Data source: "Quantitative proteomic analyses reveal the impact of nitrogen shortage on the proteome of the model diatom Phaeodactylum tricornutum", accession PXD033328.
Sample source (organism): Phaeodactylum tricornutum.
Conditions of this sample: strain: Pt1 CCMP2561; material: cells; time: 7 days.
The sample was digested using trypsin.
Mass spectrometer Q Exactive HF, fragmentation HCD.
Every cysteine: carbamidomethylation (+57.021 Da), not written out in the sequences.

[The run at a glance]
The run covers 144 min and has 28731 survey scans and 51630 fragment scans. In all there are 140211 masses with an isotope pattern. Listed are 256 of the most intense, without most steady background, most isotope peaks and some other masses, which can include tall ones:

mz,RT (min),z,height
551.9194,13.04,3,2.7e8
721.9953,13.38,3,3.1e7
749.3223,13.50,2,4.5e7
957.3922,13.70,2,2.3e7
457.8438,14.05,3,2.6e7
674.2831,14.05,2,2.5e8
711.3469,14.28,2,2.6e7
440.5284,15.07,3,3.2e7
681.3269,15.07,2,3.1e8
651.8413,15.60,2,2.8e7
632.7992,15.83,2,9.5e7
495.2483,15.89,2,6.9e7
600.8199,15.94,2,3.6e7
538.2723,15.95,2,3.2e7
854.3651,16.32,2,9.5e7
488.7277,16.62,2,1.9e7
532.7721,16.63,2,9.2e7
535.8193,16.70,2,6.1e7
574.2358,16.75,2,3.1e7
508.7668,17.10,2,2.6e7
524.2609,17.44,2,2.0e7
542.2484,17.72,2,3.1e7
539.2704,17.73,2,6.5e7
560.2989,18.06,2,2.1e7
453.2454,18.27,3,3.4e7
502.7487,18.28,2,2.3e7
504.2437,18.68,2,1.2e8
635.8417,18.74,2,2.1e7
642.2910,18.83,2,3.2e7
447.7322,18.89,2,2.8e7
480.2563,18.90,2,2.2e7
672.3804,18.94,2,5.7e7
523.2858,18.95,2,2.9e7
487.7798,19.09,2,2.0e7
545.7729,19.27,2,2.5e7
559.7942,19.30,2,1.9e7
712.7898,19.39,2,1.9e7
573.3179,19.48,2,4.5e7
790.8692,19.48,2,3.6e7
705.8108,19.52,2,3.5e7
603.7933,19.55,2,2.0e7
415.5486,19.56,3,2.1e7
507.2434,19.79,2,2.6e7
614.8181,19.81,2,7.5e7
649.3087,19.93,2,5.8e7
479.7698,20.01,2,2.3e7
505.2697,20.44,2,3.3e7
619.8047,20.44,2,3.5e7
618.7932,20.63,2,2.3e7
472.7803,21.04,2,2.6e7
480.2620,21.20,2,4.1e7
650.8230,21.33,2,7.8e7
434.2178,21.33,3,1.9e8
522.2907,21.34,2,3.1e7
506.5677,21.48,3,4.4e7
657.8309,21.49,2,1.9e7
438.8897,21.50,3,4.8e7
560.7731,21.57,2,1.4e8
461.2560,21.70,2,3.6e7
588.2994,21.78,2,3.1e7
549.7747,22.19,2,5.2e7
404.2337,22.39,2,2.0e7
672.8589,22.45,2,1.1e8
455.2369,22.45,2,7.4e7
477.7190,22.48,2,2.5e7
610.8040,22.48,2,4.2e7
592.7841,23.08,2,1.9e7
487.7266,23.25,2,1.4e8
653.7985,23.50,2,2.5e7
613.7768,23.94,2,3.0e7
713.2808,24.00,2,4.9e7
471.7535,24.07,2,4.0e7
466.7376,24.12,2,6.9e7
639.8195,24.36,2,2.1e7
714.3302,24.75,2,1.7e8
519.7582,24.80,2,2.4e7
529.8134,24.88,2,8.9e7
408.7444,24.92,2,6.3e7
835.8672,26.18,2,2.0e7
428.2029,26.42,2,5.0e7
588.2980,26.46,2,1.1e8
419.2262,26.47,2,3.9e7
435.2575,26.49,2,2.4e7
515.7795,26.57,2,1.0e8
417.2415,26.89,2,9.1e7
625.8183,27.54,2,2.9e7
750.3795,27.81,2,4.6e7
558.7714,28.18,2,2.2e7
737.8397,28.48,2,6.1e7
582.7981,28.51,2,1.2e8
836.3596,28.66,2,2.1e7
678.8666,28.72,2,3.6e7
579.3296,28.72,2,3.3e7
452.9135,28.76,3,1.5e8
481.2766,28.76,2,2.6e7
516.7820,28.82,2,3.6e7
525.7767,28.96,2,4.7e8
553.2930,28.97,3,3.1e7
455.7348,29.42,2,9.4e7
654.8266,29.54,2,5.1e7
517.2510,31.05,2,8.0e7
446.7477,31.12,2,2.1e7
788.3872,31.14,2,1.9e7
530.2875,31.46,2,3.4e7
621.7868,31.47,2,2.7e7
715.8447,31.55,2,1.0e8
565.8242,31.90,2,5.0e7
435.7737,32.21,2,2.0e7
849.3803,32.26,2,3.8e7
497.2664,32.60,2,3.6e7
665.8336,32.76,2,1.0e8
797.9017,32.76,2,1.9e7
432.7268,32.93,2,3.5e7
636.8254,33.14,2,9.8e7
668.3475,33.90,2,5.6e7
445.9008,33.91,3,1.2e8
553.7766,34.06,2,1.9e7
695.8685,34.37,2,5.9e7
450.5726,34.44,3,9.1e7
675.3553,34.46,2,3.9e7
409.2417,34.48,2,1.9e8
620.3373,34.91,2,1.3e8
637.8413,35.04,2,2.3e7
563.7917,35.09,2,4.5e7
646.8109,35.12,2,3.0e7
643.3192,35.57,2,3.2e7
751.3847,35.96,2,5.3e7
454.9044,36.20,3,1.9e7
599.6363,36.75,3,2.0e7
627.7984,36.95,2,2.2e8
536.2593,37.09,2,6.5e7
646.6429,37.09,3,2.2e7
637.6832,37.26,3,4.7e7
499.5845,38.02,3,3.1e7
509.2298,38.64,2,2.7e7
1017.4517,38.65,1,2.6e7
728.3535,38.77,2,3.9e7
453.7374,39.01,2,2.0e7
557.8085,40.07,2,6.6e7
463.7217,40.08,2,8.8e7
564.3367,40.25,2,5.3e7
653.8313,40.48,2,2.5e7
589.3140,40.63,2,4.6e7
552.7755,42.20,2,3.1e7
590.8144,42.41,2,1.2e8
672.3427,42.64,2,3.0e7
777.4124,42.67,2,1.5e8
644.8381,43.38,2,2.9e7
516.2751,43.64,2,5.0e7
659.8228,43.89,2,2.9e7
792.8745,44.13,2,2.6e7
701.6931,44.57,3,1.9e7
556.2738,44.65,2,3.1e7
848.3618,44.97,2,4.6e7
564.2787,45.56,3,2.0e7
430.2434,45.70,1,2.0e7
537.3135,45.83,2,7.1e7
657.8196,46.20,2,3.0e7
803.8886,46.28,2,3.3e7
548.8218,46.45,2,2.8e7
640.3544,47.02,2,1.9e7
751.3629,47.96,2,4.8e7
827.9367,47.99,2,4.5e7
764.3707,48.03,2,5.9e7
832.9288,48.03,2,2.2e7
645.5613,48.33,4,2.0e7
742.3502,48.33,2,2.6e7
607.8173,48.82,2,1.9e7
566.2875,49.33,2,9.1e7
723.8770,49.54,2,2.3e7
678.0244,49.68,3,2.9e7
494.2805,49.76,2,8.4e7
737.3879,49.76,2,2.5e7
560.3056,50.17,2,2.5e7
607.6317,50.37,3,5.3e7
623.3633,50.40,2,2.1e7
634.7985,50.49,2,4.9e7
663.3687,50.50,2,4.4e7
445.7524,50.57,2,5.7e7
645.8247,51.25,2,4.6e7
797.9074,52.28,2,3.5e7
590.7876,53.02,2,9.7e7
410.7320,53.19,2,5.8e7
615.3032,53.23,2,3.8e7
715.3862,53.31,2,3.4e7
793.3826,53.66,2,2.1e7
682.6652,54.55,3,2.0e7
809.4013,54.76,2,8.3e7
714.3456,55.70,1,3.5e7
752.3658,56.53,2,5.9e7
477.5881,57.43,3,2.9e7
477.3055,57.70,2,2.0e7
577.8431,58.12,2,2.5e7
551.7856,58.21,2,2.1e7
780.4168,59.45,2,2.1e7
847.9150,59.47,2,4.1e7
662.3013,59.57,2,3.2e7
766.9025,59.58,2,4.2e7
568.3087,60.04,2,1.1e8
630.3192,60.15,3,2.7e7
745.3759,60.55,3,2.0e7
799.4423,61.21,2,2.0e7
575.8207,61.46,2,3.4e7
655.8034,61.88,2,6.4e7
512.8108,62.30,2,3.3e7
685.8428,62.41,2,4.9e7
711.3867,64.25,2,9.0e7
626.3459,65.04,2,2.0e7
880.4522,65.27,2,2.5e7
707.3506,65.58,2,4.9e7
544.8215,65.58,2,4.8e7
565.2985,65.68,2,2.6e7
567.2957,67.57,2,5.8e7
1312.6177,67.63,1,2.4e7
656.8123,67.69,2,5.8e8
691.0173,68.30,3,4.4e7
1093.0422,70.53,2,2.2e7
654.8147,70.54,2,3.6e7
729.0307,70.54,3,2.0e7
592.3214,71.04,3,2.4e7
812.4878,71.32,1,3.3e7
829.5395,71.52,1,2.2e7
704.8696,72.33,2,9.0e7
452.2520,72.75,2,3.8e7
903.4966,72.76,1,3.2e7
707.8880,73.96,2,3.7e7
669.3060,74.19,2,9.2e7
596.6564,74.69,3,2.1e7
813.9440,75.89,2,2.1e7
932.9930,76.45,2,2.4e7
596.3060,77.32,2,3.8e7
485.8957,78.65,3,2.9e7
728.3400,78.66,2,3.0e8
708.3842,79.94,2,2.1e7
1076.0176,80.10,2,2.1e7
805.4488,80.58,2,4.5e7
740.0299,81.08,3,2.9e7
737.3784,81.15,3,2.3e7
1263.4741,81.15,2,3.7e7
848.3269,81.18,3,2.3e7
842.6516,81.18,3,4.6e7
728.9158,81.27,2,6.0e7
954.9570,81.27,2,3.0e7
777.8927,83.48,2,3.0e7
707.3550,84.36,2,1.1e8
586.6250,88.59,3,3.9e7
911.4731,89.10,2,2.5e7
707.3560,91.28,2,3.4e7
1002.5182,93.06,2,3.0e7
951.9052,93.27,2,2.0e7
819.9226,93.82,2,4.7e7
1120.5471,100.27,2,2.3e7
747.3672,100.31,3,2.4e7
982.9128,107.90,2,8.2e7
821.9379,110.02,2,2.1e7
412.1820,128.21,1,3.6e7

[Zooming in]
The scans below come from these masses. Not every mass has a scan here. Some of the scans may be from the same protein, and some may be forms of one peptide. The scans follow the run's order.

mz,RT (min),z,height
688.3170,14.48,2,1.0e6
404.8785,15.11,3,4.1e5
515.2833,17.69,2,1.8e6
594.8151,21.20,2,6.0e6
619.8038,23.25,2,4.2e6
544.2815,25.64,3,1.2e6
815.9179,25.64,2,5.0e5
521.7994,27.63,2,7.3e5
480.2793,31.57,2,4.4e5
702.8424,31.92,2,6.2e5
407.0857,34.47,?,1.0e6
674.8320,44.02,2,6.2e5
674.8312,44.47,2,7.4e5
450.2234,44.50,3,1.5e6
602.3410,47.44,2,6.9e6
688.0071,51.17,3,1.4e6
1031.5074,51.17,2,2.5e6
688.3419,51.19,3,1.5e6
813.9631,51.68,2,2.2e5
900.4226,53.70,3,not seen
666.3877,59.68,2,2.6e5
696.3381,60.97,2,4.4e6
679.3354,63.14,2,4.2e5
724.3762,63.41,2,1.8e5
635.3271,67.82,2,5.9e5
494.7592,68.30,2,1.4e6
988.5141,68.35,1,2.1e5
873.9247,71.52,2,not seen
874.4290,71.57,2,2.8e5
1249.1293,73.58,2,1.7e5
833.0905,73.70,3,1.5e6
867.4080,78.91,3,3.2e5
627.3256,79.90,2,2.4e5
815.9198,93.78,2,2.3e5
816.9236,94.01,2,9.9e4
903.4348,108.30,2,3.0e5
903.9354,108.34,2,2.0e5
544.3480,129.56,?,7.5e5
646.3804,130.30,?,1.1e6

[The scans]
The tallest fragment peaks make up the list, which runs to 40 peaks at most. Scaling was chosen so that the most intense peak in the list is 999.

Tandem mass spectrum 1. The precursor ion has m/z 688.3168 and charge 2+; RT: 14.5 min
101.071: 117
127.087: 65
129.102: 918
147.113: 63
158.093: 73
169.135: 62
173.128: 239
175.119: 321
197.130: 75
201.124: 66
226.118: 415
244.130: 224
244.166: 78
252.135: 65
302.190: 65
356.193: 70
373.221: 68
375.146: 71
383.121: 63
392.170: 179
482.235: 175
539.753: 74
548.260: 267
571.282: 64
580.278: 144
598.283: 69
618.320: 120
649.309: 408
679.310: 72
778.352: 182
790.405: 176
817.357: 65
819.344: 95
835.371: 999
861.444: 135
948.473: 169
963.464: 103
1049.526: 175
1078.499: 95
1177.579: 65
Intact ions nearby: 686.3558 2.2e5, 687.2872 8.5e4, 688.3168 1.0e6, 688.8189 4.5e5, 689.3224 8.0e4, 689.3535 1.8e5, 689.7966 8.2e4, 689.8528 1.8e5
Proposed sequence: (-17.03)-QSVDKGETGVGCR
P(correct): 0.99
Source protein: Uncharacterized protein (PHATRDRAFT_45227, B7FWX0)
Marked peaks: y8 (835.371), y6 (649.309), y1 (175.119), y5 (548.260), internal-DK (244.130), y7 (778.352), y3 (392.170), y9²⁺ (482.235), b6-H2O (580.278), imm(Q) (101.071), y9 (963.464), y10 (1078.499), y10²⁺ (539.753), y1-NH3 (158.093), p-H2O²⁺ (679.310), y3-NH3 (375.146), b6 (598.283), y8-H2O (817.357)

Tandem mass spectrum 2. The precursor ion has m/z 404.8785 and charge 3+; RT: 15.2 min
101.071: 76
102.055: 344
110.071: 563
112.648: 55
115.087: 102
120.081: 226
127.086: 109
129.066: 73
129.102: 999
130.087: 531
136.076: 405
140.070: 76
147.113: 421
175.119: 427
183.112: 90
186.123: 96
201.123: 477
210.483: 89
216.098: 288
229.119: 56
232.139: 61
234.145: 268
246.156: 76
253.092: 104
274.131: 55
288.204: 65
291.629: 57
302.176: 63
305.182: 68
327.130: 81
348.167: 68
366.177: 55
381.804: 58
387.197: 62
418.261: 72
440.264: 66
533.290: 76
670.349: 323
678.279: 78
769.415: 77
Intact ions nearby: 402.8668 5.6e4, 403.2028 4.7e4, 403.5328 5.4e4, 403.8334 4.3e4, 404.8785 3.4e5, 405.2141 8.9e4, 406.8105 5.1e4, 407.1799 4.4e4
Proposed sequence: VETNVHDLASK
P(correct): 0.99
Source protein: GOLD domain-containing protein (PHATRDRAFT_38724, B7G6N7)
Marked peaks: y1-H2O (129.102), imm(H) (110.071), y1-NH3 (130.087), a2 (201.123), y1 (147.113), imm(E) (102.055), y6 (670.349), internal-TN (216.098), y2 (234.145), internal-HD (253.092), y7 (769.415), y5 (533.290), y4 (418.261), y3 (305.182), a3 (302.176), b2 (229.119), internal-HDL (366.177)

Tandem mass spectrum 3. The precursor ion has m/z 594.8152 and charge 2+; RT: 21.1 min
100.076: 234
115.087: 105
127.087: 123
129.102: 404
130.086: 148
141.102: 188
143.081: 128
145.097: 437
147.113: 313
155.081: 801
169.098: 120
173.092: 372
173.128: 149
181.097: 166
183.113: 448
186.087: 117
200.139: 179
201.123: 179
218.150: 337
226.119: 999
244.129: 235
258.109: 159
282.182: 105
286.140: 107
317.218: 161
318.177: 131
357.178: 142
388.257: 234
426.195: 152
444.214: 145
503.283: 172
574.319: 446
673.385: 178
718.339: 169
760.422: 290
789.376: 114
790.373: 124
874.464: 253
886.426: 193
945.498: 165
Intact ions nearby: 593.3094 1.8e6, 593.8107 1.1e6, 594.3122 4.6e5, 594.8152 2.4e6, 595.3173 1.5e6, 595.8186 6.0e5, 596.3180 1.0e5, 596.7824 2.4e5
Proposed sequence: ATAANSVADAVAK
P(correct): 0.99
Source protein: Uncharacterized protein (PTTT1_LOCUS10215, A0A8J9SY60)
Marked peaks: b3-H2O (226.119), b2-H2O (155.081), y6 (574.319), a2 (145.097), y1-H2O (129.102), b2 (173.092), y2 (218.150), y1 (147.113), y8 (760.422), y9 (874.464), b3 (244.129), y4 (388.257), y2-H2O (200.139), y2-NH3 (201.123), y7 (673.385), y5 (503.283), y10 (945.498), y3 (317.218), internal-ADA (258.109), y1-NH3 (130.086), internal-VADA (357.178), internal-AA (143.081), internal-AN (186.087), internal-VAD (286.140), internal-AA-CO (115.087)
Further peaks fit a co-eluting peptide: VTVPAGVEDGNK/2 at m/z 593.31, with y3 (318.177), y7 (718.339), y8 (789.376), y9 (886.426)

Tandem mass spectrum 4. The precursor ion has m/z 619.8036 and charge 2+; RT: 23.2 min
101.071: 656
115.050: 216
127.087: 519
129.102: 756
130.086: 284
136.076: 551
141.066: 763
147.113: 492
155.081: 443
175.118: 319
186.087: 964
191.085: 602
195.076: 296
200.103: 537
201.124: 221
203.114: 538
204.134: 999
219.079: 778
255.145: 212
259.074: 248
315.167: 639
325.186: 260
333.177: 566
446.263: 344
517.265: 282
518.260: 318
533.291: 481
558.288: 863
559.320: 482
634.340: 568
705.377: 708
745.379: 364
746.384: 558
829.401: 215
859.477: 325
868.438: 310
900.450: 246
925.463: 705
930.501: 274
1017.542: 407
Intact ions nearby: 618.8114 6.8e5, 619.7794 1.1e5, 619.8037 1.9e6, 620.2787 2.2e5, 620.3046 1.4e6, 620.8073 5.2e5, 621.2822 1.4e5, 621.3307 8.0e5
Proposed sequence: GGAQGYATSLEGK
P(correct): 0.99
Source protein: 50S ribosomal protein L10 (PTTT1_LOCUS21733, A0A8J9X294)
Marked peaks: y2 (204.134), b3 (186.087), y1-H2O (129.102), y7 (705.377), y9 (925.463), imm(Q) (101.071), y3-H2O (315.167), y6 (634.340), y3 (333.177), imm(Y) (136.076), internal-AQ (200.103), y1 (147.113), y5 (533.291), y4 (446.263), y10-H2O²⁺ (518.260), y8 (868.438), y1-NH3 (130.086), internal-SL (201.124), b2 (115.050)

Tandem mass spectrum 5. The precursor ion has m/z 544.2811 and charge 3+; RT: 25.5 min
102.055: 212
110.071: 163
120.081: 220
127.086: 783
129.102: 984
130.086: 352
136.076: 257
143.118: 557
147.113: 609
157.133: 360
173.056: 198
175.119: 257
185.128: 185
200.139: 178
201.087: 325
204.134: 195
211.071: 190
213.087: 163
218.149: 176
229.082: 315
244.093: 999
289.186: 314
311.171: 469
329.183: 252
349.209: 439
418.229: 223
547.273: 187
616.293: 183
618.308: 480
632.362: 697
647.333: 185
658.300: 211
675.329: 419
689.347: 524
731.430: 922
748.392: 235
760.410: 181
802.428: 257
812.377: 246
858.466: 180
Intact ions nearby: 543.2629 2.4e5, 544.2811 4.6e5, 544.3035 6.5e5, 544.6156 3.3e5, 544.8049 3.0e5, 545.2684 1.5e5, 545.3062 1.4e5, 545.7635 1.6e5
Proposed sequence: AEAEPAFLDNLIEAK
P(correct): 0.90
Source protein: Tubulin--tyrosine ligase (PHATRDRAFT_43081, B7FQK0)
Marked peaks: y1-H2O (129.102), y1 (147.113), y1-NH3 (130.086), b2 (201.087), y7 (802.428), y3-H2O (329.183), imm(F) (120.081), imm(E) (102.055), y2-H2O (200.139), y2 (218.149)

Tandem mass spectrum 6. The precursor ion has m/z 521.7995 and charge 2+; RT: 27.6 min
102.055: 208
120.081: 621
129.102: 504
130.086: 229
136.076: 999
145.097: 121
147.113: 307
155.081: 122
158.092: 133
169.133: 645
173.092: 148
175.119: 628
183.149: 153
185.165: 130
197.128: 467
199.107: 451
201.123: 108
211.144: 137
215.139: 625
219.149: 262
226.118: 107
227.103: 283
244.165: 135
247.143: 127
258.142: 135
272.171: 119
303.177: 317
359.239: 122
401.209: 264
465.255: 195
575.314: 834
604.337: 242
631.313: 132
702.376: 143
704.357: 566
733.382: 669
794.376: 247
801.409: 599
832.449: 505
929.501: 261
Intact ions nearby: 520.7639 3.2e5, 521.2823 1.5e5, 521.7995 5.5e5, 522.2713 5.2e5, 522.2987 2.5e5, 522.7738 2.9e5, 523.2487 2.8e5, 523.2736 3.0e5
Proposed sequence: IPVENITTR
P(correct): 0.99
Source protein: HSF-type DNA-binding domain-containing protein (PTTT1_LOCUS29496, A0A8J9TPV7)
Marked peaks: y6 (733.382), y1 (175.119), y7 (832.449), y8 (929.501), y5 (604.337), imm(E) (102.055), y8²⁺ (465.255), a2 (183.149), b2 (211.144), y1-NH3 (158.092)

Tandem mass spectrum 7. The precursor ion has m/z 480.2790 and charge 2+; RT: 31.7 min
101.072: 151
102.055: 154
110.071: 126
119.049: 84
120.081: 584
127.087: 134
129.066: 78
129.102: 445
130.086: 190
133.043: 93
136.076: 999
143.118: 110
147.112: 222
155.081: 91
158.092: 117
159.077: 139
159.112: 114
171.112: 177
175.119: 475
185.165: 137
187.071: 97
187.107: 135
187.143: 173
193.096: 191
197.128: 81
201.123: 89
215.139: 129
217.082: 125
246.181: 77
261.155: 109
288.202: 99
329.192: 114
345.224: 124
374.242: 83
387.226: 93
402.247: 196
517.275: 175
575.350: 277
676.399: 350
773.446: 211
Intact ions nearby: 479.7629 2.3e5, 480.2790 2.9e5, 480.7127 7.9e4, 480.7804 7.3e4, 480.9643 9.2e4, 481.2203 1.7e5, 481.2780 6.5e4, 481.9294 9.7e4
Proposed sequence: VSPTSSLLR
P(correct): 0.99
Source protein: cytochrome-b5 reductase (PTTT1_LOCUS42549, A0A8J9TCR6)
Marked peaks: y1 (175.119), y6 (676.399), y5 (575.350), y7 (773.446), b2 (187.107), y1-NH3 (158.092), a2 (159.112), y2 (288.202), y7²⁺ (387.226)

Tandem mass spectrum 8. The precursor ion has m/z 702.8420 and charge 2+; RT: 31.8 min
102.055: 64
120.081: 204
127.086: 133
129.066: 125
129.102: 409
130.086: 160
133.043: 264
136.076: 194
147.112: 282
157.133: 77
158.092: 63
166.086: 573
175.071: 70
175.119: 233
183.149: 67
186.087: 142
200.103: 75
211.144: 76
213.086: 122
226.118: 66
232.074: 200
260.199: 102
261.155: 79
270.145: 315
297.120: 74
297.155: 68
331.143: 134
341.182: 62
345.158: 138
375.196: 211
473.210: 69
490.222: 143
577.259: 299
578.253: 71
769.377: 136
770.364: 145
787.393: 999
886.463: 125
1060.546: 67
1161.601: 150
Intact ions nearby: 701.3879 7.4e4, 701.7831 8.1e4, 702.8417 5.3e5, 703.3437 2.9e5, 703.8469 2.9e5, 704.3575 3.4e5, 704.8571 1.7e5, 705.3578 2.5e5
Proposed sequence: SSLCAVPLSN(+0.98)NNK
P(correct): 0.90
Alternative assignments: SSLCAVPLSNN(+0.98)NK (0.05)
Source protein: Uncharacterized protein (PTTT1_LOCUS10215, A0A8J9SY60)
Marked peaks (first sequence): y7 (787.393), y1-H2O (129.102), b3-H2O (270.145), y5 (577.259), y1 (147.112), imm(C(cam)) (133.043), y3 (375.196), internal-CA (232.074), y1-NH3 (130.086), y7-NH3 (770.364), y4 (490.222), internal-LCA (345.158), y7-H2O (769.377), internal-CAV (331.143), y8 (886.463), y2 (261.155), internal-PL (211.144), b2 (175.071), internal-PL-CO (183.149)

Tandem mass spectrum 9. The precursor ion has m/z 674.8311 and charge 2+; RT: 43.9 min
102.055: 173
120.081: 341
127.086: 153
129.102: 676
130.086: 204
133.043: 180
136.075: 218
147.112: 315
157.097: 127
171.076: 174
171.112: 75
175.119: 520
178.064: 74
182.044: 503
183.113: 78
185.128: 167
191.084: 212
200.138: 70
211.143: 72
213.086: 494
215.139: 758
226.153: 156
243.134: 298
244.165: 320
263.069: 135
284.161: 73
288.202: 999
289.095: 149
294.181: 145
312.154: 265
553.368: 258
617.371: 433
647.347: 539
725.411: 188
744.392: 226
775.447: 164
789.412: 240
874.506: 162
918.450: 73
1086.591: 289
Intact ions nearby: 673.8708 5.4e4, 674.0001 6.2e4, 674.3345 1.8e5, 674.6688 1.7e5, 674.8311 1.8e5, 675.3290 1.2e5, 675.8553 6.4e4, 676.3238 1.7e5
Proposed sequence: DM(+15.99)PDVKPFDLR
P(correct): 0.99
Source protein: Uncharacterized protein (PHATRDRAFT_45227, B7FWX0)
Marked peaks: y2 (288.202), y5 (647.347), y1 (175.119), imm(F) (120.081), y9 (1086.591), internal-PDV (312.154), y6 (775.447), y7 (874.506), b2 (263.069)

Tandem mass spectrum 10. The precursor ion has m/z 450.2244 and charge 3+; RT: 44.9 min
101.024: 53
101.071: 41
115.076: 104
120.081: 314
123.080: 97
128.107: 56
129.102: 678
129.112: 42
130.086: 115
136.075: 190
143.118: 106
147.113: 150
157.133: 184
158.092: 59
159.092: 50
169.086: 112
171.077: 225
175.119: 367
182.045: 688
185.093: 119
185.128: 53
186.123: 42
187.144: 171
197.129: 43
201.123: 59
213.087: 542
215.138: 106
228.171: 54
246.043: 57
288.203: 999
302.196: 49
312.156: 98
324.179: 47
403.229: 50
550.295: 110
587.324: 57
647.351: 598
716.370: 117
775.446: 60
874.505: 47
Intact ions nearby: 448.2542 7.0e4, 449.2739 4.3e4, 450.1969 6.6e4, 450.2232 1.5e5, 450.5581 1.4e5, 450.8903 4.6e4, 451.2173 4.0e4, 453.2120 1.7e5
The same neutral mass as scan 9, in a different charge state. Recurring here: scan 9's y1, y2, y5 and y6.
Proposed sequence: DM(+15.99)PDVKPFDLR
P(correct): 0.99
Source protein: Uncharacterized protein (PHATRDRAFT_45227, B7FWX0)
Marked peaks: y2 (288.203), y5 (647.351), y1 (175.119), imm(F) (120.081), y4 (550.295), internal-PDV (312.156), y6 (775.446), y1-NH3 (158.092), y3 (403.229), y5²⁺ (324.179), imm(R) (129.112)

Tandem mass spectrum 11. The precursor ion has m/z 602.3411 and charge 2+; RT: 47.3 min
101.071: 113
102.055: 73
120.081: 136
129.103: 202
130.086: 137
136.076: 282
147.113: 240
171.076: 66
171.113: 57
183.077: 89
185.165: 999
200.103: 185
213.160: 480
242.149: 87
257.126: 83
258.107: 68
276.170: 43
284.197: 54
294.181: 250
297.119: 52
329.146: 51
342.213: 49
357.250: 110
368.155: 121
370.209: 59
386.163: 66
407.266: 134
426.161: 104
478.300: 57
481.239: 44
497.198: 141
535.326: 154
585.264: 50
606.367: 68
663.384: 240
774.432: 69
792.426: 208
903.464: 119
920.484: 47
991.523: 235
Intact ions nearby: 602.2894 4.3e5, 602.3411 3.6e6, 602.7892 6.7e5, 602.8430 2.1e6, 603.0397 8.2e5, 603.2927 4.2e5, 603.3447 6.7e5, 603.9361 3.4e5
Proposed sequence: IVAQEGAGALFK
P(correct): 0.99
Source protein: ADP/ATP translocase (PTTT1_LOCUS19544, A0A8J9X2W8)
Marked peaks: a2 (185.165), b2 (213.160), y2 (294.181), y1 (147.113), y7 (663.384), y10 (991.523), y8 (792.426), y1-H2O (129.103), internal-AQ (200.103), y5 (535.326), y1-NH3 (130.086), imm(F) (120.081), y3 (407.266), y9-NH3 (903.464), imm(Q) (101.071), internal-GAL (242.149), internal-GAGA (257.126), imm(E) (102.055), y6 (606.367), internal-QE (258.107), y4 (478.300), internal-VA (171.113), b3 (284.197), internal-AQE (329.146), y9 (920.484), y2-H2O (276.170)

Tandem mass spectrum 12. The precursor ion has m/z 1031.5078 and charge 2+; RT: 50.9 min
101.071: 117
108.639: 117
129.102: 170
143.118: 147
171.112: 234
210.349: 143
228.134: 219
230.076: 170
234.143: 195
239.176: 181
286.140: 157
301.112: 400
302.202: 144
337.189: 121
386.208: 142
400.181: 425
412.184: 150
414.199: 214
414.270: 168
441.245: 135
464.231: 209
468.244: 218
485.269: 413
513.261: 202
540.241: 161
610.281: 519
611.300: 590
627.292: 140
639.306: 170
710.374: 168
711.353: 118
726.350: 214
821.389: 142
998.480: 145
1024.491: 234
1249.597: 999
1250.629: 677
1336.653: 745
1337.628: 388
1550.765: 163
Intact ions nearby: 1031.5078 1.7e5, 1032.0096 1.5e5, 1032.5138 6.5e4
Proposed sequence: VADNINVSPQGEQVFTESK
P(correct): 0.99
Source protein: Uncharacterized protein (PTTT1_LOCUS10215, A0A8J9SY60)
Marked peaks: y11 (1249.597), y12 (1336.653), y5 (611.300), b6-NH3 (610.281), b4 (400.181), a5 (485.269), internal-ADN (301.112), b2 (171.112), y9 (1024.491), internal-NI (228.134), internal-ADNI (414.199), y4 (464.231), b5 (513.261), y2 (234.143), internal-PQGEQV (639.306), internal-DN (230.076), y1-H2O (129.102), y6 (710.374), internal-PQGEQ (540.241), b3 (286.140), internal-PQGE (412.184), a2 (143.118), y7-NH3 (821.389), internal-NINV (441.245), imm(Q) (101.071)

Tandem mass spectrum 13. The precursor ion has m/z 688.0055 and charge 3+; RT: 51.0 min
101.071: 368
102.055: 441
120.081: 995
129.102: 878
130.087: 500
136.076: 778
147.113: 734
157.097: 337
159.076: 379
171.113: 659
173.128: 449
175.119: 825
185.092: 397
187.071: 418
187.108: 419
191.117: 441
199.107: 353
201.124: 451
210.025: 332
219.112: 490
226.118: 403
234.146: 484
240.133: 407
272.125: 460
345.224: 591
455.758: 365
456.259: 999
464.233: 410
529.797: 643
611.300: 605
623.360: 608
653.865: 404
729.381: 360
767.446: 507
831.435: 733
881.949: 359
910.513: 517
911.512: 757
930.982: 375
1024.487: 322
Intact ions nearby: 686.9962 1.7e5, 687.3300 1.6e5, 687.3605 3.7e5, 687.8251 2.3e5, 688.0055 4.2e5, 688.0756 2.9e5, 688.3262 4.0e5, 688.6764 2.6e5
The same neutral mass as scan 12, in a different charge state and at about the same time. The peaks in common include that scan's b2, y2, y4, y5 and y9.
Proposed sequence: VADNINVSPQGEQVFTESK
P(correct): 0.90
Source protein: Uncharacterized protein (PTTT1_LOCUS10215, A0A8J9SY60)
Marked peaks: imm(F) (120.081), y1-H2O (129.102), y1 (147.113), b2 (171.113), y5 (611.300), y1-NH3 (130.087), y2 (234.146), imm(E) (102.055), y4 (464.233), imm(Q) (101.071), y9 (1024.487)

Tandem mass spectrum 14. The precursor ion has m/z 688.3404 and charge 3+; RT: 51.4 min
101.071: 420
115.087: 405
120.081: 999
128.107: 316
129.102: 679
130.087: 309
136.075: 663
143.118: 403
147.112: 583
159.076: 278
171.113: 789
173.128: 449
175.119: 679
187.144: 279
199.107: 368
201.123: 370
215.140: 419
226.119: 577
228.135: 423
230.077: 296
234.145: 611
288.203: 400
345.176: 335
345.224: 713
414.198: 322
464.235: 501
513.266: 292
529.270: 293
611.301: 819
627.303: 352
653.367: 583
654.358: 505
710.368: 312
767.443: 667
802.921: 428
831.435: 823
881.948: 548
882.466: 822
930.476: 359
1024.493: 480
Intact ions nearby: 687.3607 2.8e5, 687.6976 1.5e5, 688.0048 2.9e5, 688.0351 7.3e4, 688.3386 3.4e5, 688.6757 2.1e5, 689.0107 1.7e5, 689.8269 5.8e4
Proposed sequence: VADNINVSPQGEQVFTESK as its M+1 isotope
P(correct): 0.98
Source protein: Uncharacterized protein (PTTT1_LOCUS10215, A0A8J9SY60)
Marked peaks: imm(F) (120.081), y5 (611.301), b2 (171.113), y1-H2O (129.102), y2 (234.145), y1 (147.112), y4 (464.235), y9 (1024.493), imm(Q) (101.071), a2 (143.118), b6 (627.303), y3-H2O (345.176), internal-ADNI (414.198), y6 (710.368), y1-NH3 (130.087), b5 (513.266)

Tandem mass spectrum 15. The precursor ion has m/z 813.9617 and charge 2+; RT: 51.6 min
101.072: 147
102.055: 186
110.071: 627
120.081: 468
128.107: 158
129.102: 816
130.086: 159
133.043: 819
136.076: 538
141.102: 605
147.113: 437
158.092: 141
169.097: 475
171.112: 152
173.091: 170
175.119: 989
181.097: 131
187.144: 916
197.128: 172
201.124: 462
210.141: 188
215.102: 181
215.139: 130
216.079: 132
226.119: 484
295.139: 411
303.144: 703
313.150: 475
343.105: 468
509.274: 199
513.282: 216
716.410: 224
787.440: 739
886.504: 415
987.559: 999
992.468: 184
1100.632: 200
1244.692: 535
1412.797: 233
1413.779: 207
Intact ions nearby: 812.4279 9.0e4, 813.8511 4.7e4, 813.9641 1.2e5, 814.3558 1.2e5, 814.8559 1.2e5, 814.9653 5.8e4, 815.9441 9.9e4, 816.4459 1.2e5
Proposed sequence: TIPAGSITVAQTQALR
P(correct): 0.99
Source protein: 50S ribosomal protein L10 (PTTT1_LOCUS21733, A0A8J9X294)
Marked peaks: y9 (987.559), y1 (175.119), a2 (187.144), y7 (787.440), y12 (1244.692), internal-PAG (226.119), internal-PAGS (313.150), y8 (886.504), y14 (1412.797), y6 (716.410), y10 (1100.632), b6-H2O (509.274), b2-H2O (197.128), imm(Q) (101.072), y1-NH3 (158.092), b2 (215.139)

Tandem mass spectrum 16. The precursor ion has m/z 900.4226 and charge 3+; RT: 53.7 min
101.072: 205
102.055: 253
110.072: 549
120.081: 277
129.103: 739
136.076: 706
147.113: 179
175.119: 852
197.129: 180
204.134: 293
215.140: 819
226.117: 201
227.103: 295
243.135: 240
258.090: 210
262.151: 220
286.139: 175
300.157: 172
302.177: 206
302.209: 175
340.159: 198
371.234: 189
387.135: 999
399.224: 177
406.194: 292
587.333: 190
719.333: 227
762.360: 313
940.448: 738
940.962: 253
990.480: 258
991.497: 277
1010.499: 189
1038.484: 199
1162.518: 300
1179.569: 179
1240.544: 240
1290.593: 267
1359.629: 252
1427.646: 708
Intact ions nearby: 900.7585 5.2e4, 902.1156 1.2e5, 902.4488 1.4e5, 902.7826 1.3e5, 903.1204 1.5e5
Proposed sequence: CPELATFPQNIHQGDASISGSPESR as its M+1 isotope
P(correct): 0.90
Source protein: HSF-type DNA-binding domain-containing protein (PTTT1_LOCUS29496, A0A8J9TPV7)
Marked peaks: b3 (387.135), y1 (175.119), internal-EL-CO (215.140), y18²⁺ (940.448), y14 (1427.646), imm(H) (110.072), y15-NH3²⁺ (762.360), y12 (1162.518), internal-PE (227.103), imm(F) (120.081), y13 (1290.593), y10 (990.480), imm(E) (102.055), internal-EL (243.135), y7 (719.333), y2 (262.151), b2 (258.090), imm(Q) (101.072), internal-PQ (226.117), internal-PQN (340.159)

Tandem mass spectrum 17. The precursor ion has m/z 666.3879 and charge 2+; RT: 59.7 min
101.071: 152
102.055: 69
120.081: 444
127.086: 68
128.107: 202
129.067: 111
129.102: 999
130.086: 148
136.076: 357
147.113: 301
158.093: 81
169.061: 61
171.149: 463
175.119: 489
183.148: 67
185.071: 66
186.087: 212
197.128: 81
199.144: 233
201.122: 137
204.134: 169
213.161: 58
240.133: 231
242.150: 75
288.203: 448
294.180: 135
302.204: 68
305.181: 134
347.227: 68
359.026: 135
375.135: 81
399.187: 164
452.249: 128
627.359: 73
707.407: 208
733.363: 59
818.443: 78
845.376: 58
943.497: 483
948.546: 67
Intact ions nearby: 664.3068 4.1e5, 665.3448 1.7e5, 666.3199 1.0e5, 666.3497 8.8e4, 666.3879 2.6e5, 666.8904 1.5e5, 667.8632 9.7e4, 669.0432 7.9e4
Proposed sequence: VVGQLQGSGLVFK
P(correct): 0.90
Source protein: Uncharacterized protein (PTTT1_LOCUS10215, A0A8J9SY60)
Marked peaks: y1-H2O (129.102), a2 (171.149), imm(F) (120.081), y1 (147.113), b2 (199.144), y7 (707.407), imm(Q) (101.071), y1-NH3 (130.086), y2 (294.180), y8-NH3 (818.443), y9 (948.546)

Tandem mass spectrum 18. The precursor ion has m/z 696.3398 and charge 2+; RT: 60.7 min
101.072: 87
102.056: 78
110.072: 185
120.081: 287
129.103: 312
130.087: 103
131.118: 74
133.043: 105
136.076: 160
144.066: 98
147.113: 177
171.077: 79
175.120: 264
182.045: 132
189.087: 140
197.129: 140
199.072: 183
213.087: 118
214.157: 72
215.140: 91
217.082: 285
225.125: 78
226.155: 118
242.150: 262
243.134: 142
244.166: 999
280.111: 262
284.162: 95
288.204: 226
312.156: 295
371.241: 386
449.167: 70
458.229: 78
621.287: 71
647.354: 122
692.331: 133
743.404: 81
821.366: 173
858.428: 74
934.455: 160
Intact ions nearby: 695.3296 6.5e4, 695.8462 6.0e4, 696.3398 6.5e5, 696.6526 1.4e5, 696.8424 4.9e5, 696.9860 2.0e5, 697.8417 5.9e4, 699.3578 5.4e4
Proposed sequence: DTLQIEAFDDPK
P(correct): 0.99
Source protein: Uncharacterized protein (PTTT1_LOCUS10215, A0A8J9SY60)
Marked peaks: y2 (244.166), y1-H2O (129.103), b3-H2O (312.156), imm(F) (120.081), b2 (217.082), internal-LQ (242.150), b2-H2O (199.072), y1 (147.113), y7 (821.366), y8 (934.455), internal-IE (243.134), a2 (189.087), internal-TL-H2O (197.129), y6 (692.331), internal-DP (213.087), y2-H2O (226.155), y1-NH3 (130.087), internal-TL (215.140), imm(Q) (101.072), b4 (458.229), imm(E) (102.056), internal-IE-H2O (225.125), internal-LQ-CO (214.157), y5 (621.287), internal-AFDD (449.167)

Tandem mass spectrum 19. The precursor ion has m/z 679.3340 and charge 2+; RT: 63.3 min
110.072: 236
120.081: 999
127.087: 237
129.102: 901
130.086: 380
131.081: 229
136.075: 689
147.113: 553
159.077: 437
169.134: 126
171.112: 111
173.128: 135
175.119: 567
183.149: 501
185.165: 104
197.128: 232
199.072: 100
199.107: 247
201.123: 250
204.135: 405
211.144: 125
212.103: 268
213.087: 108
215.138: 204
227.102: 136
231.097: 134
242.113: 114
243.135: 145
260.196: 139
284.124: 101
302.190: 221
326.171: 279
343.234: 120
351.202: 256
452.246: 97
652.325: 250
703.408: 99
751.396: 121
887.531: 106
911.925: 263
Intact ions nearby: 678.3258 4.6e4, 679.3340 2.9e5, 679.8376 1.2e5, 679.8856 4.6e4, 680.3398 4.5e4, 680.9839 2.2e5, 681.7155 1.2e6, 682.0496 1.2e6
Proposed sequence: SATEAFVAETFGK
P(correct): 0.99
Source protein: Tubulin--tyrosine ligase (PHATRDRAFT_43081, B7FQK0)
Marked peaks: imm(F) (120.081), y1-H2O (129.102), y1 (147.113), b2 (159.077), y2 (204.135), y1-NH3 (130.086), y3 (351.202), y6 (652.325), a2 (131.081), y7 (751.396), b3-H2O (242.113), y4 (452.246)

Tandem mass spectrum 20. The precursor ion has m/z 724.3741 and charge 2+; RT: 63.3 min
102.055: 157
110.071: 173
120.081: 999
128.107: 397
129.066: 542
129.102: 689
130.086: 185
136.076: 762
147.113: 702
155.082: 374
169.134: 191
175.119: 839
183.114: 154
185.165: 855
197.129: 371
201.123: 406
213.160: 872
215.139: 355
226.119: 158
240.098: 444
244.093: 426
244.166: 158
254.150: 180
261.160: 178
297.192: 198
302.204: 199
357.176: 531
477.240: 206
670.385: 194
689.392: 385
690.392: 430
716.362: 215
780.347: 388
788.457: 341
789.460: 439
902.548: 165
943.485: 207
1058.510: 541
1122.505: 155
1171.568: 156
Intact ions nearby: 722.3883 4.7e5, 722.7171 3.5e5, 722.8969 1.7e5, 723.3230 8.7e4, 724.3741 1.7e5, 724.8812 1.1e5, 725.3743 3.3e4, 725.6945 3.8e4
Proposed sequence: VLIDQVEELM(+15.99)SR
P(correct): 0.90
Source protein: Tubulin--tyrosine ligase (PHATRDRAFT_43081, B7FQK0)
Marked peaks: b2 (213.160), a2 (185.165), y1 (175.119), y9-CH4SO (1058.510), internal-IDQ (357.176), y6 (780.347), y6-CH4SO (716.362), y8-CH4SO (943.485), imm(E) (102.055), y9 (1122.505)

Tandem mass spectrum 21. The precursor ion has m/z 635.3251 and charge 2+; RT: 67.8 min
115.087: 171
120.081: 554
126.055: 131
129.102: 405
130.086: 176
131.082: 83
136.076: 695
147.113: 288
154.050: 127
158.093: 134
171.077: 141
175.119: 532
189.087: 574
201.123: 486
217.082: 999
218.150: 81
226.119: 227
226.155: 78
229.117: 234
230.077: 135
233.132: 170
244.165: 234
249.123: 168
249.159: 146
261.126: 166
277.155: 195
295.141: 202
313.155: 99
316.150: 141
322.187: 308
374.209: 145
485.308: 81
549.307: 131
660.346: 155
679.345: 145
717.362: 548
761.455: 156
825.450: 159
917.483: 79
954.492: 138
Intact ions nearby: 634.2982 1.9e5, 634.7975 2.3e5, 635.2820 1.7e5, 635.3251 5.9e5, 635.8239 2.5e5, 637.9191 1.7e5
Proposed sequence: SEVEYLAM(+15.99)LAK
P(correct): 0.99
Source protein: Ribosomal protein eL8/eL30/eS12/Gadd45 domain-containing protein (PTTT1_LOCUS45542, A0A8J9X7X1)
Marked peaks: b2 (217.082), imm(Y) (136.076), a2 (189.087), y2-NH3 (201.123), y1-H2O (129.102), y1 (147.113), y1-NH3 (130.086), y7 (825.450), y7-CH4SO (761.455), b3 (316.150), y8 (954.492), y5 (549.307), y2 (218.150), y5-CH4SO (485.308)

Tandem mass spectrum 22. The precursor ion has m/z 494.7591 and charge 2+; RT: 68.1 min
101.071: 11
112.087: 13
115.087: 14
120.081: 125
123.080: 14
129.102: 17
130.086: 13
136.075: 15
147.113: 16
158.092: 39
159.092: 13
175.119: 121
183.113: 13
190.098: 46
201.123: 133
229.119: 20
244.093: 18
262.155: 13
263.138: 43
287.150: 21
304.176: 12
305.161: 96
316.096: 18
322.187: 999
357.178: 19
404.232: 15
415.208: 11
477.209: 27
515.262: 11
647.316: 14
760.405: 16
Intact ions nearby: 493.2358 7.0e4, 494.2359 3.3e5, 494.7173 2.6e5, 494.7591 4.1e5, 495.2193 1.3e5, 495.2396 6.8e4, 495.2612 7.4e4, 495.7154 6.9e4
Proposed sequence: DLLDQWAK
P(correct): 0.90
Source protein: cytochrome-b5 reductase (PTTT1_LOCUS42549, A0A8J9TCR6)
Marked peaks: a2 (201.123), b2 (229.119), y1-H2O (129.102), y1 (147.113), y6 (760.405), y3 (404.232), y5 (647.316), y1-NH3 (130.086), imm(W) (159.092), imm(Q) (101.071), y4-NH3 (515.262)

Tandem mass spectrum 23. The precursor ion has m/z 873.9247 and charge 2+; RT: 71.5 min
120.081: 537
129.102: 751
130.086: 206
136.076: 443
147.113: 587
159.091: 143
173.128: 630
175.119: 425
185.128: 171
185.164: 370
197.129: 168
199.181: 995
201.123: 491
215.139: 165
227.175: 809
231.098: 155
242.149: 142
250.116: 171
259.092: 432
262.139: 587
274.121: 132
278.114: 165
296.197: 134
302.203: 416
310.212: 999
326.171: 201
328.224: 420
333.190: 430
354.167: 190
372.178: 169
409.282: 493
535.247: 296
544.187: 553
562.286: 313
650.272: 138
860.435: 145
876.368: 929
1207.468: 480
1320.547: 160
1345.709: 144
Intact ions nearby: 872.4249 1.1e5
Proposed sequence: LITVLSDEPEDSDWK
P(correct): 0.99
Source protein: cytochrome-b5 reductase (PTTT1_LOCUS42549, A0A8J9TCR6)
Marked peaks: b3-H2O (310.212), a2 (199.181), y7 (876.368), b2 (227.175), y1-H2O (129.102), internal-TV-CO (173.128), y1 (147.113), internal-PEDSD (544.187), b4-H2O (409.282), internal-TV (201.123), y10 (1207.468), y2 (333.190), b3 (328.224), y4 (535.247), y1-NH3 (130.086), internal-IT-H2O (197.129), internal-IT (215.139), y11 (1320.547), imm(W) (159.091), y5 (650.272)

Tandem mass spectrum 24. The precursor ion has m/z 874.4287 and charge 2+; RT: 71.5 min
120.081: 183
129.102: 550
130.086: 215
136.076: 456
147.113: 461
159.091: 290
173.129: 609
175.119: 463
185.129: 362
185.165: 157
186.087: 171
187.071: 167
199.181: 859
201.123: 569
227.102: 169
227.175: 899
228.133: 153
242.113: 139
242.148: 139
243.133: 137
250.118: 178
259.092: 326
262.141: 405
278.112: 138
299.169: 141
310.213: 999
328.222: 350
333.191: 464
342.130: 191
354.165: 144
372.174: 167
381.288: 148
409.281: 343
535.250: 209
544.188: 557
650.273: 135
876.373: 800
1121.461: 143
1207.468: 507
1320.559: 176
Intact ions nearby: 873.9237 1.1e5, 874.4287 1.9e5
Proposed sequence: LITVLSDEPEDSDWK as its M+1 isotope
P(correct): 0.99
Source protein: cytochrome-b5 reductase (PTTT1_LOCUS42549, A0A8J9TCR6)
Marked peaks: b3-H2O (310.213), b2 (227.175), a2 (199.181), y7 (876.373), internal-TV-CO (173.129), internal-TV (201.123), internal-PEDSD (544.188), y1-H2O (129.102), y10 (1207.468), y2 (333.191), y1 (147.113), b3 (328.222), b4-H2O (409.281), imm(W) (159.091), y1-NH3 (130.086), y4 (535.250), internal-DEP (342.130), y11 (1320.559), internal-EP (227.102), y5 (650.273)

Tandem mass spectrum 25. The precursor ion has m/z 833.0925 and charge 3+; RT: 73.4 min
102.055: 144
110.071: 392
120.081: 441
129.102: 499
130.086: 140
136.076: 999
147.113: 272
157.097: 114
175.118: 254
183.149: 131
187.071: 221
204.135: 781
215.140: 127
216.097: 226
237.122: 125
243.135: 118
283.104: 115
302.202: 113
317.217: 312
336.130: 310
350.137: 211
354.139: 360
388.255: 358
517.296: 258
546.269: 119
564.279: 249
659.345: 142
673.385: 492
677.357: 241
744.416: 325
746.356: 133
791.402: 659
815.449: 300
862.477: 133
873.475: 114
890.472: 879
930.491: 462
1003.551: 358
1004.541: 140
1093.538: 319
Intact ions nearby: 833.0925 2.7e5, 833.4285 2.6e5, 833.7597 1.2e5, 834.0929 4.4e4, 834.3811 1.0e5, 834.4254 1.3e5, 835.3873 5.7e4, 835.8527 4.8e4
Proposed sequence: ESHPILGGVIEGNTYDAAGVEAIGK
P(correct): 0.99
Source protein: 50S ribosomal protein L10 (PTTT1_LOCUS21733, A0A8J9X294)
Marked peaks: imm(Y) (136.076), b9 (890.472), y2 (204.135), b8 (791.402), y1-H2O (129.102), y7 (673.385), y10 (930.491), imm(H) (110.071), b3 (354.139), b10 (1003.551), y4 (388.255), y8 (744.416), y11 (1093.538), y3 (317.217), b3-H2O (336.130), y9 (815.449), y1 (147.113), y5 (517.296), b5 (564.279), b6 (677.357), internal-NT (216.097), internal-EG (187.071), a1 (102.055), b6-H2O (659.345), y1-NH3 (130.086), a9 (862.477), internal-IE-CO (215.140), b5-H2O (546.269), internal-IE (243.135), internal-GV (157.097)

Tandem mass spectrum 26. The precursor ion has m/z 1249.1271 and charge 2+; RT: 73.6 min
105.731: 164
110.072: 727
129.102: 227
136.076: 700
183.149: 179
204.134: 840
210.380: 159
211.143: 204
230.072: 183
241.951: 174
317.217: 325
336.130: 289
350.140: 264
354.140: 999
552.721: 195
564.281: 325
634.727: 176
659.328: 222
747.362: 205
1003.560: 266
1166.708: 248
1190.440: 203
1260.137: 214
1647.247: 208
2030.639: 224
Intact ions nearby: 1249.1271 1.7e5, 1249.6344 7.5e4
The same neutral mass as scan 25, at another charge and at about the same time. Recurring here: that scan's b3, b5, b10, y2 and y3.
Proposed sequence: ESHPILGGVIEGNTYDAAGVEAIGK
P(correct): 0.60
Source protein: 50S ribosomal protein L10 (PTTT1_LOCUS21733, A0A8J9X294), if the peptide is right
Marked peaks: b3 (354.140), y2 (204.134), imm(H) (110.072), imm(Y) (136.076), y3 (317.217), b5 (564.281), b3-H2O (336.130), b10 (1003.560), y1-H2O (129.102), internal-PI (211.143), internal-PI-CO (183.149)

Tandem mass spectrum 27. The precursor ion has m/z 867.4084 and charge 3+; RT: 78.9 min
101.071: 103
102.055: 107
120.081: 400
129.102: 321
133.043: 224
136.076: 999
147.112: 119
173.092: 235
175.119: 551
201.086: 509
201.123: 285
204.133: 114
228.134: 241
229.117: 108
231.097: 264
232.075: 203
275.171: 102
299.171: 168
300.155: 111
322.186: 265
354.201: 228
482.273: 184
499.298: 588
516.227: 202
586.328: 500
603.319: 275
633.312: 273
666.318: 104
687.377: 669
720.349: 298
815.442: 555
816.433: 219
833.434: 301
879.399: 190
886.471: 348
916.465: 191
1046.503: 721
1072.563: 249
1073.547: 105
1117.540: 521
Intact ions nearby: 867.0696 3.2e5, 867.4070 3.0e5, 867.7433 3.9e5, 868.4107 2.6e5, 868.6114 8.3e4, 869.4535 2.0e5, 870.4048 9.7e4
Proposed sequence: LNAGFFNDPSYASVACAQTSPNIR
P(correct): 0.90
Source protein: Uncharacterized protein (PTTT1_LOCUS10215, A0A8J9SY60)
Marked peaks: imm(Y) (136.076), y9 (1046.503), y6 (687.377), y4 (499.298), y7 (815.442), y1 (175.119), y10 (1117.540), y5 (586.328), imm(F) (120.081), y8 (886.471), b2 (228.134), imm(C(cam)) (133.043), internal-AC (232.075), b8 (879.399), y4-NH3 (482.273), b3 (299.171), imm(Q) (101.071)

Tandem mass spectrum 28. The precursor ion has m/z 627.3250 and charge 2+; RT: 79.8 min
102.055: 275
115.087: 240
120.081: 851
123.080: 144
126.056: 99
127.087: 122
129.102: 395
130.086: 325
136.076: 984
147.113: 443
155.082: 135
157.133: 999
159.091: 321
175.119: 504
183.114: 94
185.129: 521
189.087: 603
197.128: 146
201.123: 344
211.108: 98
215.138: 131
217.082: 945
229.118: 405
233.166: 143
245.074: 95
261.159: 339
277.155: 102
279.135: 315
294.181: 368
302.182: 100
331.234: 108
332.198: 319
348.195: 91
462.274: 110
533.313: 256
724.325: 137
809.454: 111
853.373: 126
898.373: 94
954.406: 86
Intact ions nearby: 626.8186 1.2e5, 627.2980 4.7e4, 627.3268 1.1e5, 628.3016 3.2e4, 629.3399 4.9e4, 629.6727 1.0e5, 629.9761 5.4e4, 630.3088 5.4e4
Compared with scan 21, the neutral mass is about 16.00 Da lighter. Recurring here: scan 21's b2 and y1. Shifted by that mass: scan 21's y5 to 533.313, y7 to 809.454.
Proposed sequence: SEVEYLAMLAK
P(correct): 0.99
Source protein: Ribosomal protein eL8/eL30/eS12/Gadd45 domain-containing protein (PTTT1_LOCUS45542, A0A8J9X7X1)
Marked peaks: imm(Y) (136.076), b2 (217.082), a2 (189.087), y1 (147.113), y1-H2O (129.102), y2-NH3 (201.123), y1-NH3 (130.086), imm(E) (102.055), y5 (533.313), y7 (809.454), y4 (462.274), y3 (331.234)

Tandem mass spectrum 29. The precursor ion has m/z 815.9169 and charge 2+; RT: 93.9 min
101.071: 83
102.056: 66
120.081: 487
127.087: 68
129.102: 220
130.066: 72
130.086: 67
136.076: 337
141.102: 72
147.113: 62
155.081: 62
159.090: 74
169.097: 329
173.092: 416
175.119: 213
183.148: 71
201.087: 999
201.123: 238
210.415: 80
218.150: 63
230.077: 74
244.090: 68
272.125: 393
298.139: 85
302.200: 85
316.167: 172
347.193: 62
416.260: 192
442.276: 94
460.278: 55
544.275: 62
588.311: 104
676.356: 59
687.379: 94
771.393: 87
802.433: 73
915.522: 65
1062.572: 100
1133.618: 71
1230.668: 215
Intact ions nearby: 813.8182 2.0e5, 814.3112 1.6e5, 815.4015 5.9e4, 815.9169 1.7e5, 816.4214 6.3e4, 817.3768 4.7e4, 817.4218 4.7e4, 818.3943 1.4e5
The same neutral mass as scan 5, in a different charge state, but 68 min later. Shared peaks include that scan's b2, y1, y2 and y7.
Proposed sequence: AEAEPAFLDNLIEAK
P(correct): 0.99
Source protein: Tubulin--tyrosine ligase (PHATRDRAFT_43081, B7FQK0)
Marked peaks: b2 (201.087), imm(F) (120.081), a2 (173.092), b3 (272.125), internal-PA (169.097), y2-NH3 (201.123), y1-H2O (129.102), y11 (1230.668), internal-PAF (316.167), y9 (1062.572), y14-H2O²⁺ (771.393), internal-AEP (298.139), internal-DN (230.077), y7 (802.433), internal-PA-CO (141.102), y10 (1133.618), y1-NH3 (130.086), imm(E) (102.056), y8 (915.522), y2 (218.150), internal-PAFLD (544.275), y3 (347.193), y1 (147.113), y4 (460.278)

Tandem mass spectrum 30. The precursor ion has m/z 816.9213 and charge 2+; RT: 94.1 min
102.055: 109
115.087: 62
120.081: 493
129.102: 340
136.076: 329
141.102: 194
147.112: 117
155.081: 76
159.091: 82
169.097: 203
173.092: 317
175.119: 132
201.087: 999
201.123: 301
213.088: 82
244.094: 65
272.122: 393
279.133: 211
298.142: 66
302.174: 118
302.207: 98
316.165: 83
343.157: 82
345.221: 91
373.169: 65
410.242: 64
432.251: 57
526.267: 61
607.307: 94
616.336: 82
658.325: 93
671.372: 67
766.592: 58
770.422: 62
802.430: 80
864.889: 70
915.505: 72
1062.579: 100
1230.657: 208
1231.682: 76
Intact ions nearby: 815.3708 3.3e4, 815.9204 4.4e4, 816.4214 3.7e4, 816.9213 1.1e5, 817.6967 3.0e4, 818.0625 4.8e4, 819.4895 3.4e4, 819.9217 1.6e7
Proposed sequence: AEAEPAFLDNLIEAK as its M+2 isotope
P(correct): 0.99
Source protein: Tubulin--tyrosine ligase (PHATRDRAFT_43081, B7FQK0)
Marked peaks: b2 (201.087), imm(F) (120.081), b3 (272.122), y1-H2O (129.102), a2 (173.092), y2-NH3 (201.123), y11 (1230.657), internal-PA (169.097), internal-PA-CO (141.102), y1 (147.112), imm(E) (102.055), y9 (1062.579), internal-PAF (316.165), internal-LDN (343.157), y7 (802.430), y8 (915.505)

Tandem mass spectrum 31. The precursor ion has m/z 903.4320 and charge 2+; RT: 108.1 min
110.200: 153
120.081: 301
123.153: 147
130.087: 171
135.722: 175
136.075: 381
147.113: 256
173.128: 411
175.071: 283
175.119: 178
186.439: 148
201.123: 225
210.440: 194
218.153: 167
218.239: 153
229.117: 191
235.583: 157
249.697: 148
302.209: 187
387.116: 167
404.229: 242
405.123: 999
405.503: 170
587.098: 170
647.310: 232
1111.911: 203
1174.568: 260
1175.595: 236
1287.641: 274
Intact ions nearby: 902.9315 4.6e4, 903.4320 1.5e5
Proposed sequence: SSDDILGEDLLDQWAK as its M+1 isotope
P(correct): 0.99
Source protein: cytochrome-b5 reductase (PTTT1_LOCUS42549, A0A8J9TCR6)
Marked peaks: b4 (405.123), b2 (175.071), y11 (1287.641), y10 (1174.568), y1 (147.113), y3 (404.229), y5 (647.310), y2-NH3 (201.123), internal-DI (229.117), y1-NH3 (130.087), b4-H2O (387.116), y2 (218.153)

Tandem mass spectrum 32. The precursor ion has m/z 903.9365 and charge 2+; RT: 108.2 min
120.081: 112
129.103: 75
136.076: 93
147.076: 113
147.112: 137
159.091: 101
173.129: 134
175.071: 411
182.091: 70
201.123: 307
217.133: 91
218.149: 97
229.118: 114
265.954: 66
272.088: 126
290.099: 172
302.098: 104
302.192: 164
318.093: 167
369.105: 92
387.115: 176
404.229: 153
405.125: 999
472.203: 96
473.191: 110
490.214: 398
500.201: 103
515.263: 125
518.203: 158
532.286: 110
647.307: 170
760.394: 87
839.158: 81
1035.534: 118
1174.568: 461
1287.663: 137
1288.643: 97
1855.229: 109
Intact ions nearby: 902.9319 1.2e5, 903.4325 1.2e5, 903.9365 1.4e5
Proposed sequence: SSDDILGEDLLDQWAK as its M+2 isotope
P(correct): 0.99
Source protein: cytochrome-b5 reductase (PTTT1_LOCUS42549, A0A8J9TCR6)
Marked peaks: b4 (405.125), y10 (1174.568), b2 (175.071), a5 (490.214), y2-NH3 (201.123), b4-H2O (387.115), b3 (290.099), y5 (647.307), internal-SDD (318.093), b5 (518.203), y3 (404.229), y1 (147.112), y11 (1287.663), b3-H2O (272.088), y4-NH3 (515.263), internal-DI (229.118), a2 (147.076), y4 (532.286), internal-GED (302.098), b5-H2O (500.201), imm(W) (159.091), y2 (218.149), y6 (760.394), y1-H2O (129.103)

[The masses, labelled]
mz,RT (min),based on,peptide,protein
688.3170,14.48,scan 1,(-17.03)-QSVDKGETGVGCR,Uncharacterized protein (B7FWX0)
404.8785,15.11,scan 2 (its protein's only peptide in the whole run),VETNVHDLASK,GOLD domain-containing protein (B7G6N7) (rests on one peptide)
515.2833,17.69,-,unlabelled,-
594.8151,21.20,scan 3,ATAANSVADAVAK,Uncharacterized protein (A0A8J9SY60)
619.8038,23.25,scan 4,GGAQGYATSLEGK,50S ribosomal protein L10 (A0A8J9X294)
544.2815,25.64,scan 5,AEAEPAFLDNLIEAK,Tubulin--tyrosine ligase (B7FQK0)
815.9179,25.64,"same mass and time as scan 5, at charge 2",AEAEPAFLDNLIEAK,Tubulin--tyrosine ligase (B7FQK0)
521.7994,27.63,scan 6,IPVENITTR,HSF-type DNA-binding domain-containing protein (A0A8J9TPV7)
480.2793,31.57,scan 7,VSPTSSLLR,cytochrome-b5 reductase (A0A8J9TCR6)
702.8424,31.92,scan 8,SSLCAVPLSN(+0.98)NNK (site uncertain),Uncharacterized protein (A0A8J9SY60)
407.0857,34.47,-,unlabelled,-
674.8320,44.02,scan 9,DM(+15.99)PDVKPFDLR,Uncharacterized protein (B7FWX0)
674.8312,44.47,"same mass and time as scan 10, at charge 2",DM(+15.99)PDVKPFDLR,Uncharacterized protein (B7FWX0)
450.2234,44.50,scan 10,DM(+15.99)PDVKPFDLR,Uncharacterized protein (B7FWX0)
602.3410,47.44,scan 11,IVAQEGAGALFK,ADP/ATP translocase (A0A8J9X2W8)
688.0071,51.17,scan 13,VADNINVSPQGEQVFTESK,Uncharacterized protein (A0A8J9SY60)
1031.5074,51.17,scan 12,VADNINVSPQGEQVFTESK,Uncharacterized protein (A0A8J9SY60)
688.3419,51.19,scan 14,VADNINVSPQGEQVFTESK as its M+1 isotope,Uncharacterized protein (A0A8J9SY60)
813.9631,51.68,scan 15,TIPAGSITVAQTQALR,50S ribosomal protein L10 (A0A8J9X294)
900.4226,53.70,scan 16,CPELATFPQNIHQGDASISGSPESR as its M+1 isotope,HSF-type DNA-binding domain-containing protein (A0A8J9TPV7)
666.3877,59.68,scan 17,VVGQLQGSGLVFK,Uncharacterized protein (A0A8J9SY60)
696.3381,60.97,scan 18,DTLQIEAFDDPK,Uncharacterized protein (A0A8J9SY60)
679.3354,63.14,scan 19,SATEAFVAETFGK,Tubulin--tyrosine ligase (B7FQK0)
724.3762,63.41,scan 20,VLIDQVEELM(+15.99)SR,Tubulin--tyrosine ligase (B7FQK0)
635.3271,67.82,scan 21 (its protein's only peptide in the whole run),SEVEYLAM(+15.99)LAK,Ribosomal protein eL8/eL30/eS12/Gadd45 domain-containing protein (A0A8J9X7X1) (rests on one peptide)
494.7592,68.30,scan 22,DLLDQWAK,cytochrome-b5 reductase (A0A8J9TCR6)
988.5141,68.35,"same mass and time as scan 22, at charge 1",DLLDQWAK,cytochrome-b5 reductase (A0A8J9TCR6)
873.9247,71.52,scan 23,LITVLSDEPEDSDWK,cytochrome-b5 reductase (A0A8J9TCR6)
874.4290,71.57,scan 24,LITVLSDEPEDSDWK as its M+1 isotope,cytochrome-b5 reductase (A0A8J9TCR6)
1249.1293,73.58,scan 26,ESHPILGGVIEGNTYDAAGVEAIGK (uncertain),"50S ribosomal protein L10 (A0A8J9X294), if the peptide is right"
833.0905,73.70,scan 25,ESHPILGGVIEGNTYDAAGVEAIGK,50S ribosomal protein L10 (A0A8J9X294)
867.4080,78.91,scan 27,LNAGFFNDPSYASVACAQTSPNIR,Uncharacterized protein (A0A8J9SY60)
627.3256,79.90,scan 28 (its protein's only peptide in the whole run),SEVEYLAMLAK,Ribosomal protein eL8/eL30/eS12/Gadd45 domain-containing protein (A0A8J9X7X1) (rests on one peptide)
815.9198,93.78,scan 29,AEAEPAFLDNLIEAK,Tubulin--tyrosine ligase (B7FQK0)
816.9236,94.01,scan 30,AEAEPAFLDNLIEAK as its M+2 isotope,Tubulin--tyrosine ligase (B7FQK0)
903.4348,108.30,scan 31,SSDDILGEDLLDQWAK as its M+1 isotope,cytochrome-b5 reductase (A0A8J9TCR6)
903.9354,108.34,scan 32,SSDDILGEDLLDQWAK as its M+2 isotope,cytochrome-b5 reductase (A0A8J9TCR6)
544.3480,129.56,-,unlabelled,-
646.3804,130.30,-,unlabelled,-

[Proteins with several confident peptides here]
- Scans 1, 9 and 10: 2 peptides of Uncharacterized protein (PHATRDRAFT_45227, B7FWX0). These scans cover residues 36-48 and 108-118 of its 431 residues.
- Scans 3, 8, 12, 13, 14, 17, 18 and 27: 6 peptides of Uncharacterized protein (PTTT1_LOCUS10215, A0A8J9SY60). These scans cover residues 97-121, 140-182 and 224-249 of its 255 residues.
- Scans 4, 15 and 25: 3 peptides of 50S ribosomal protein L10 (PTTT1_LOCUS21733, A0A8J9X294). These scans cover residues 2-14, 33-48 and 112-136 of its 182 residues. Scan 26 may belong here too.
- Scans 5, 19, 20, 29 and 30: 3 peptides of Tubulin--tyrosine ligase (PHATRDRAFT_43081, B7FQK0). These scans cover residues 168-182, 267-278 and 282-294 of its 394 residues.
- Scans 6 and 16: 2 peptides of HSF-type DNA-binding domain-containing protein (PTTT1_LOCUS29496, A0A8J9TPV7). These scans cover residues 256-289 of its 425 residues.
- Scans 7, 22, 23, 24, 31 and 32: 4 peptides of cytochrome-b5 reductase (PTTT1_LOCUS42549, A0A8J9TCR6). These scans cover residues 42-50, 184-199 and 207-221 of its 259 residues.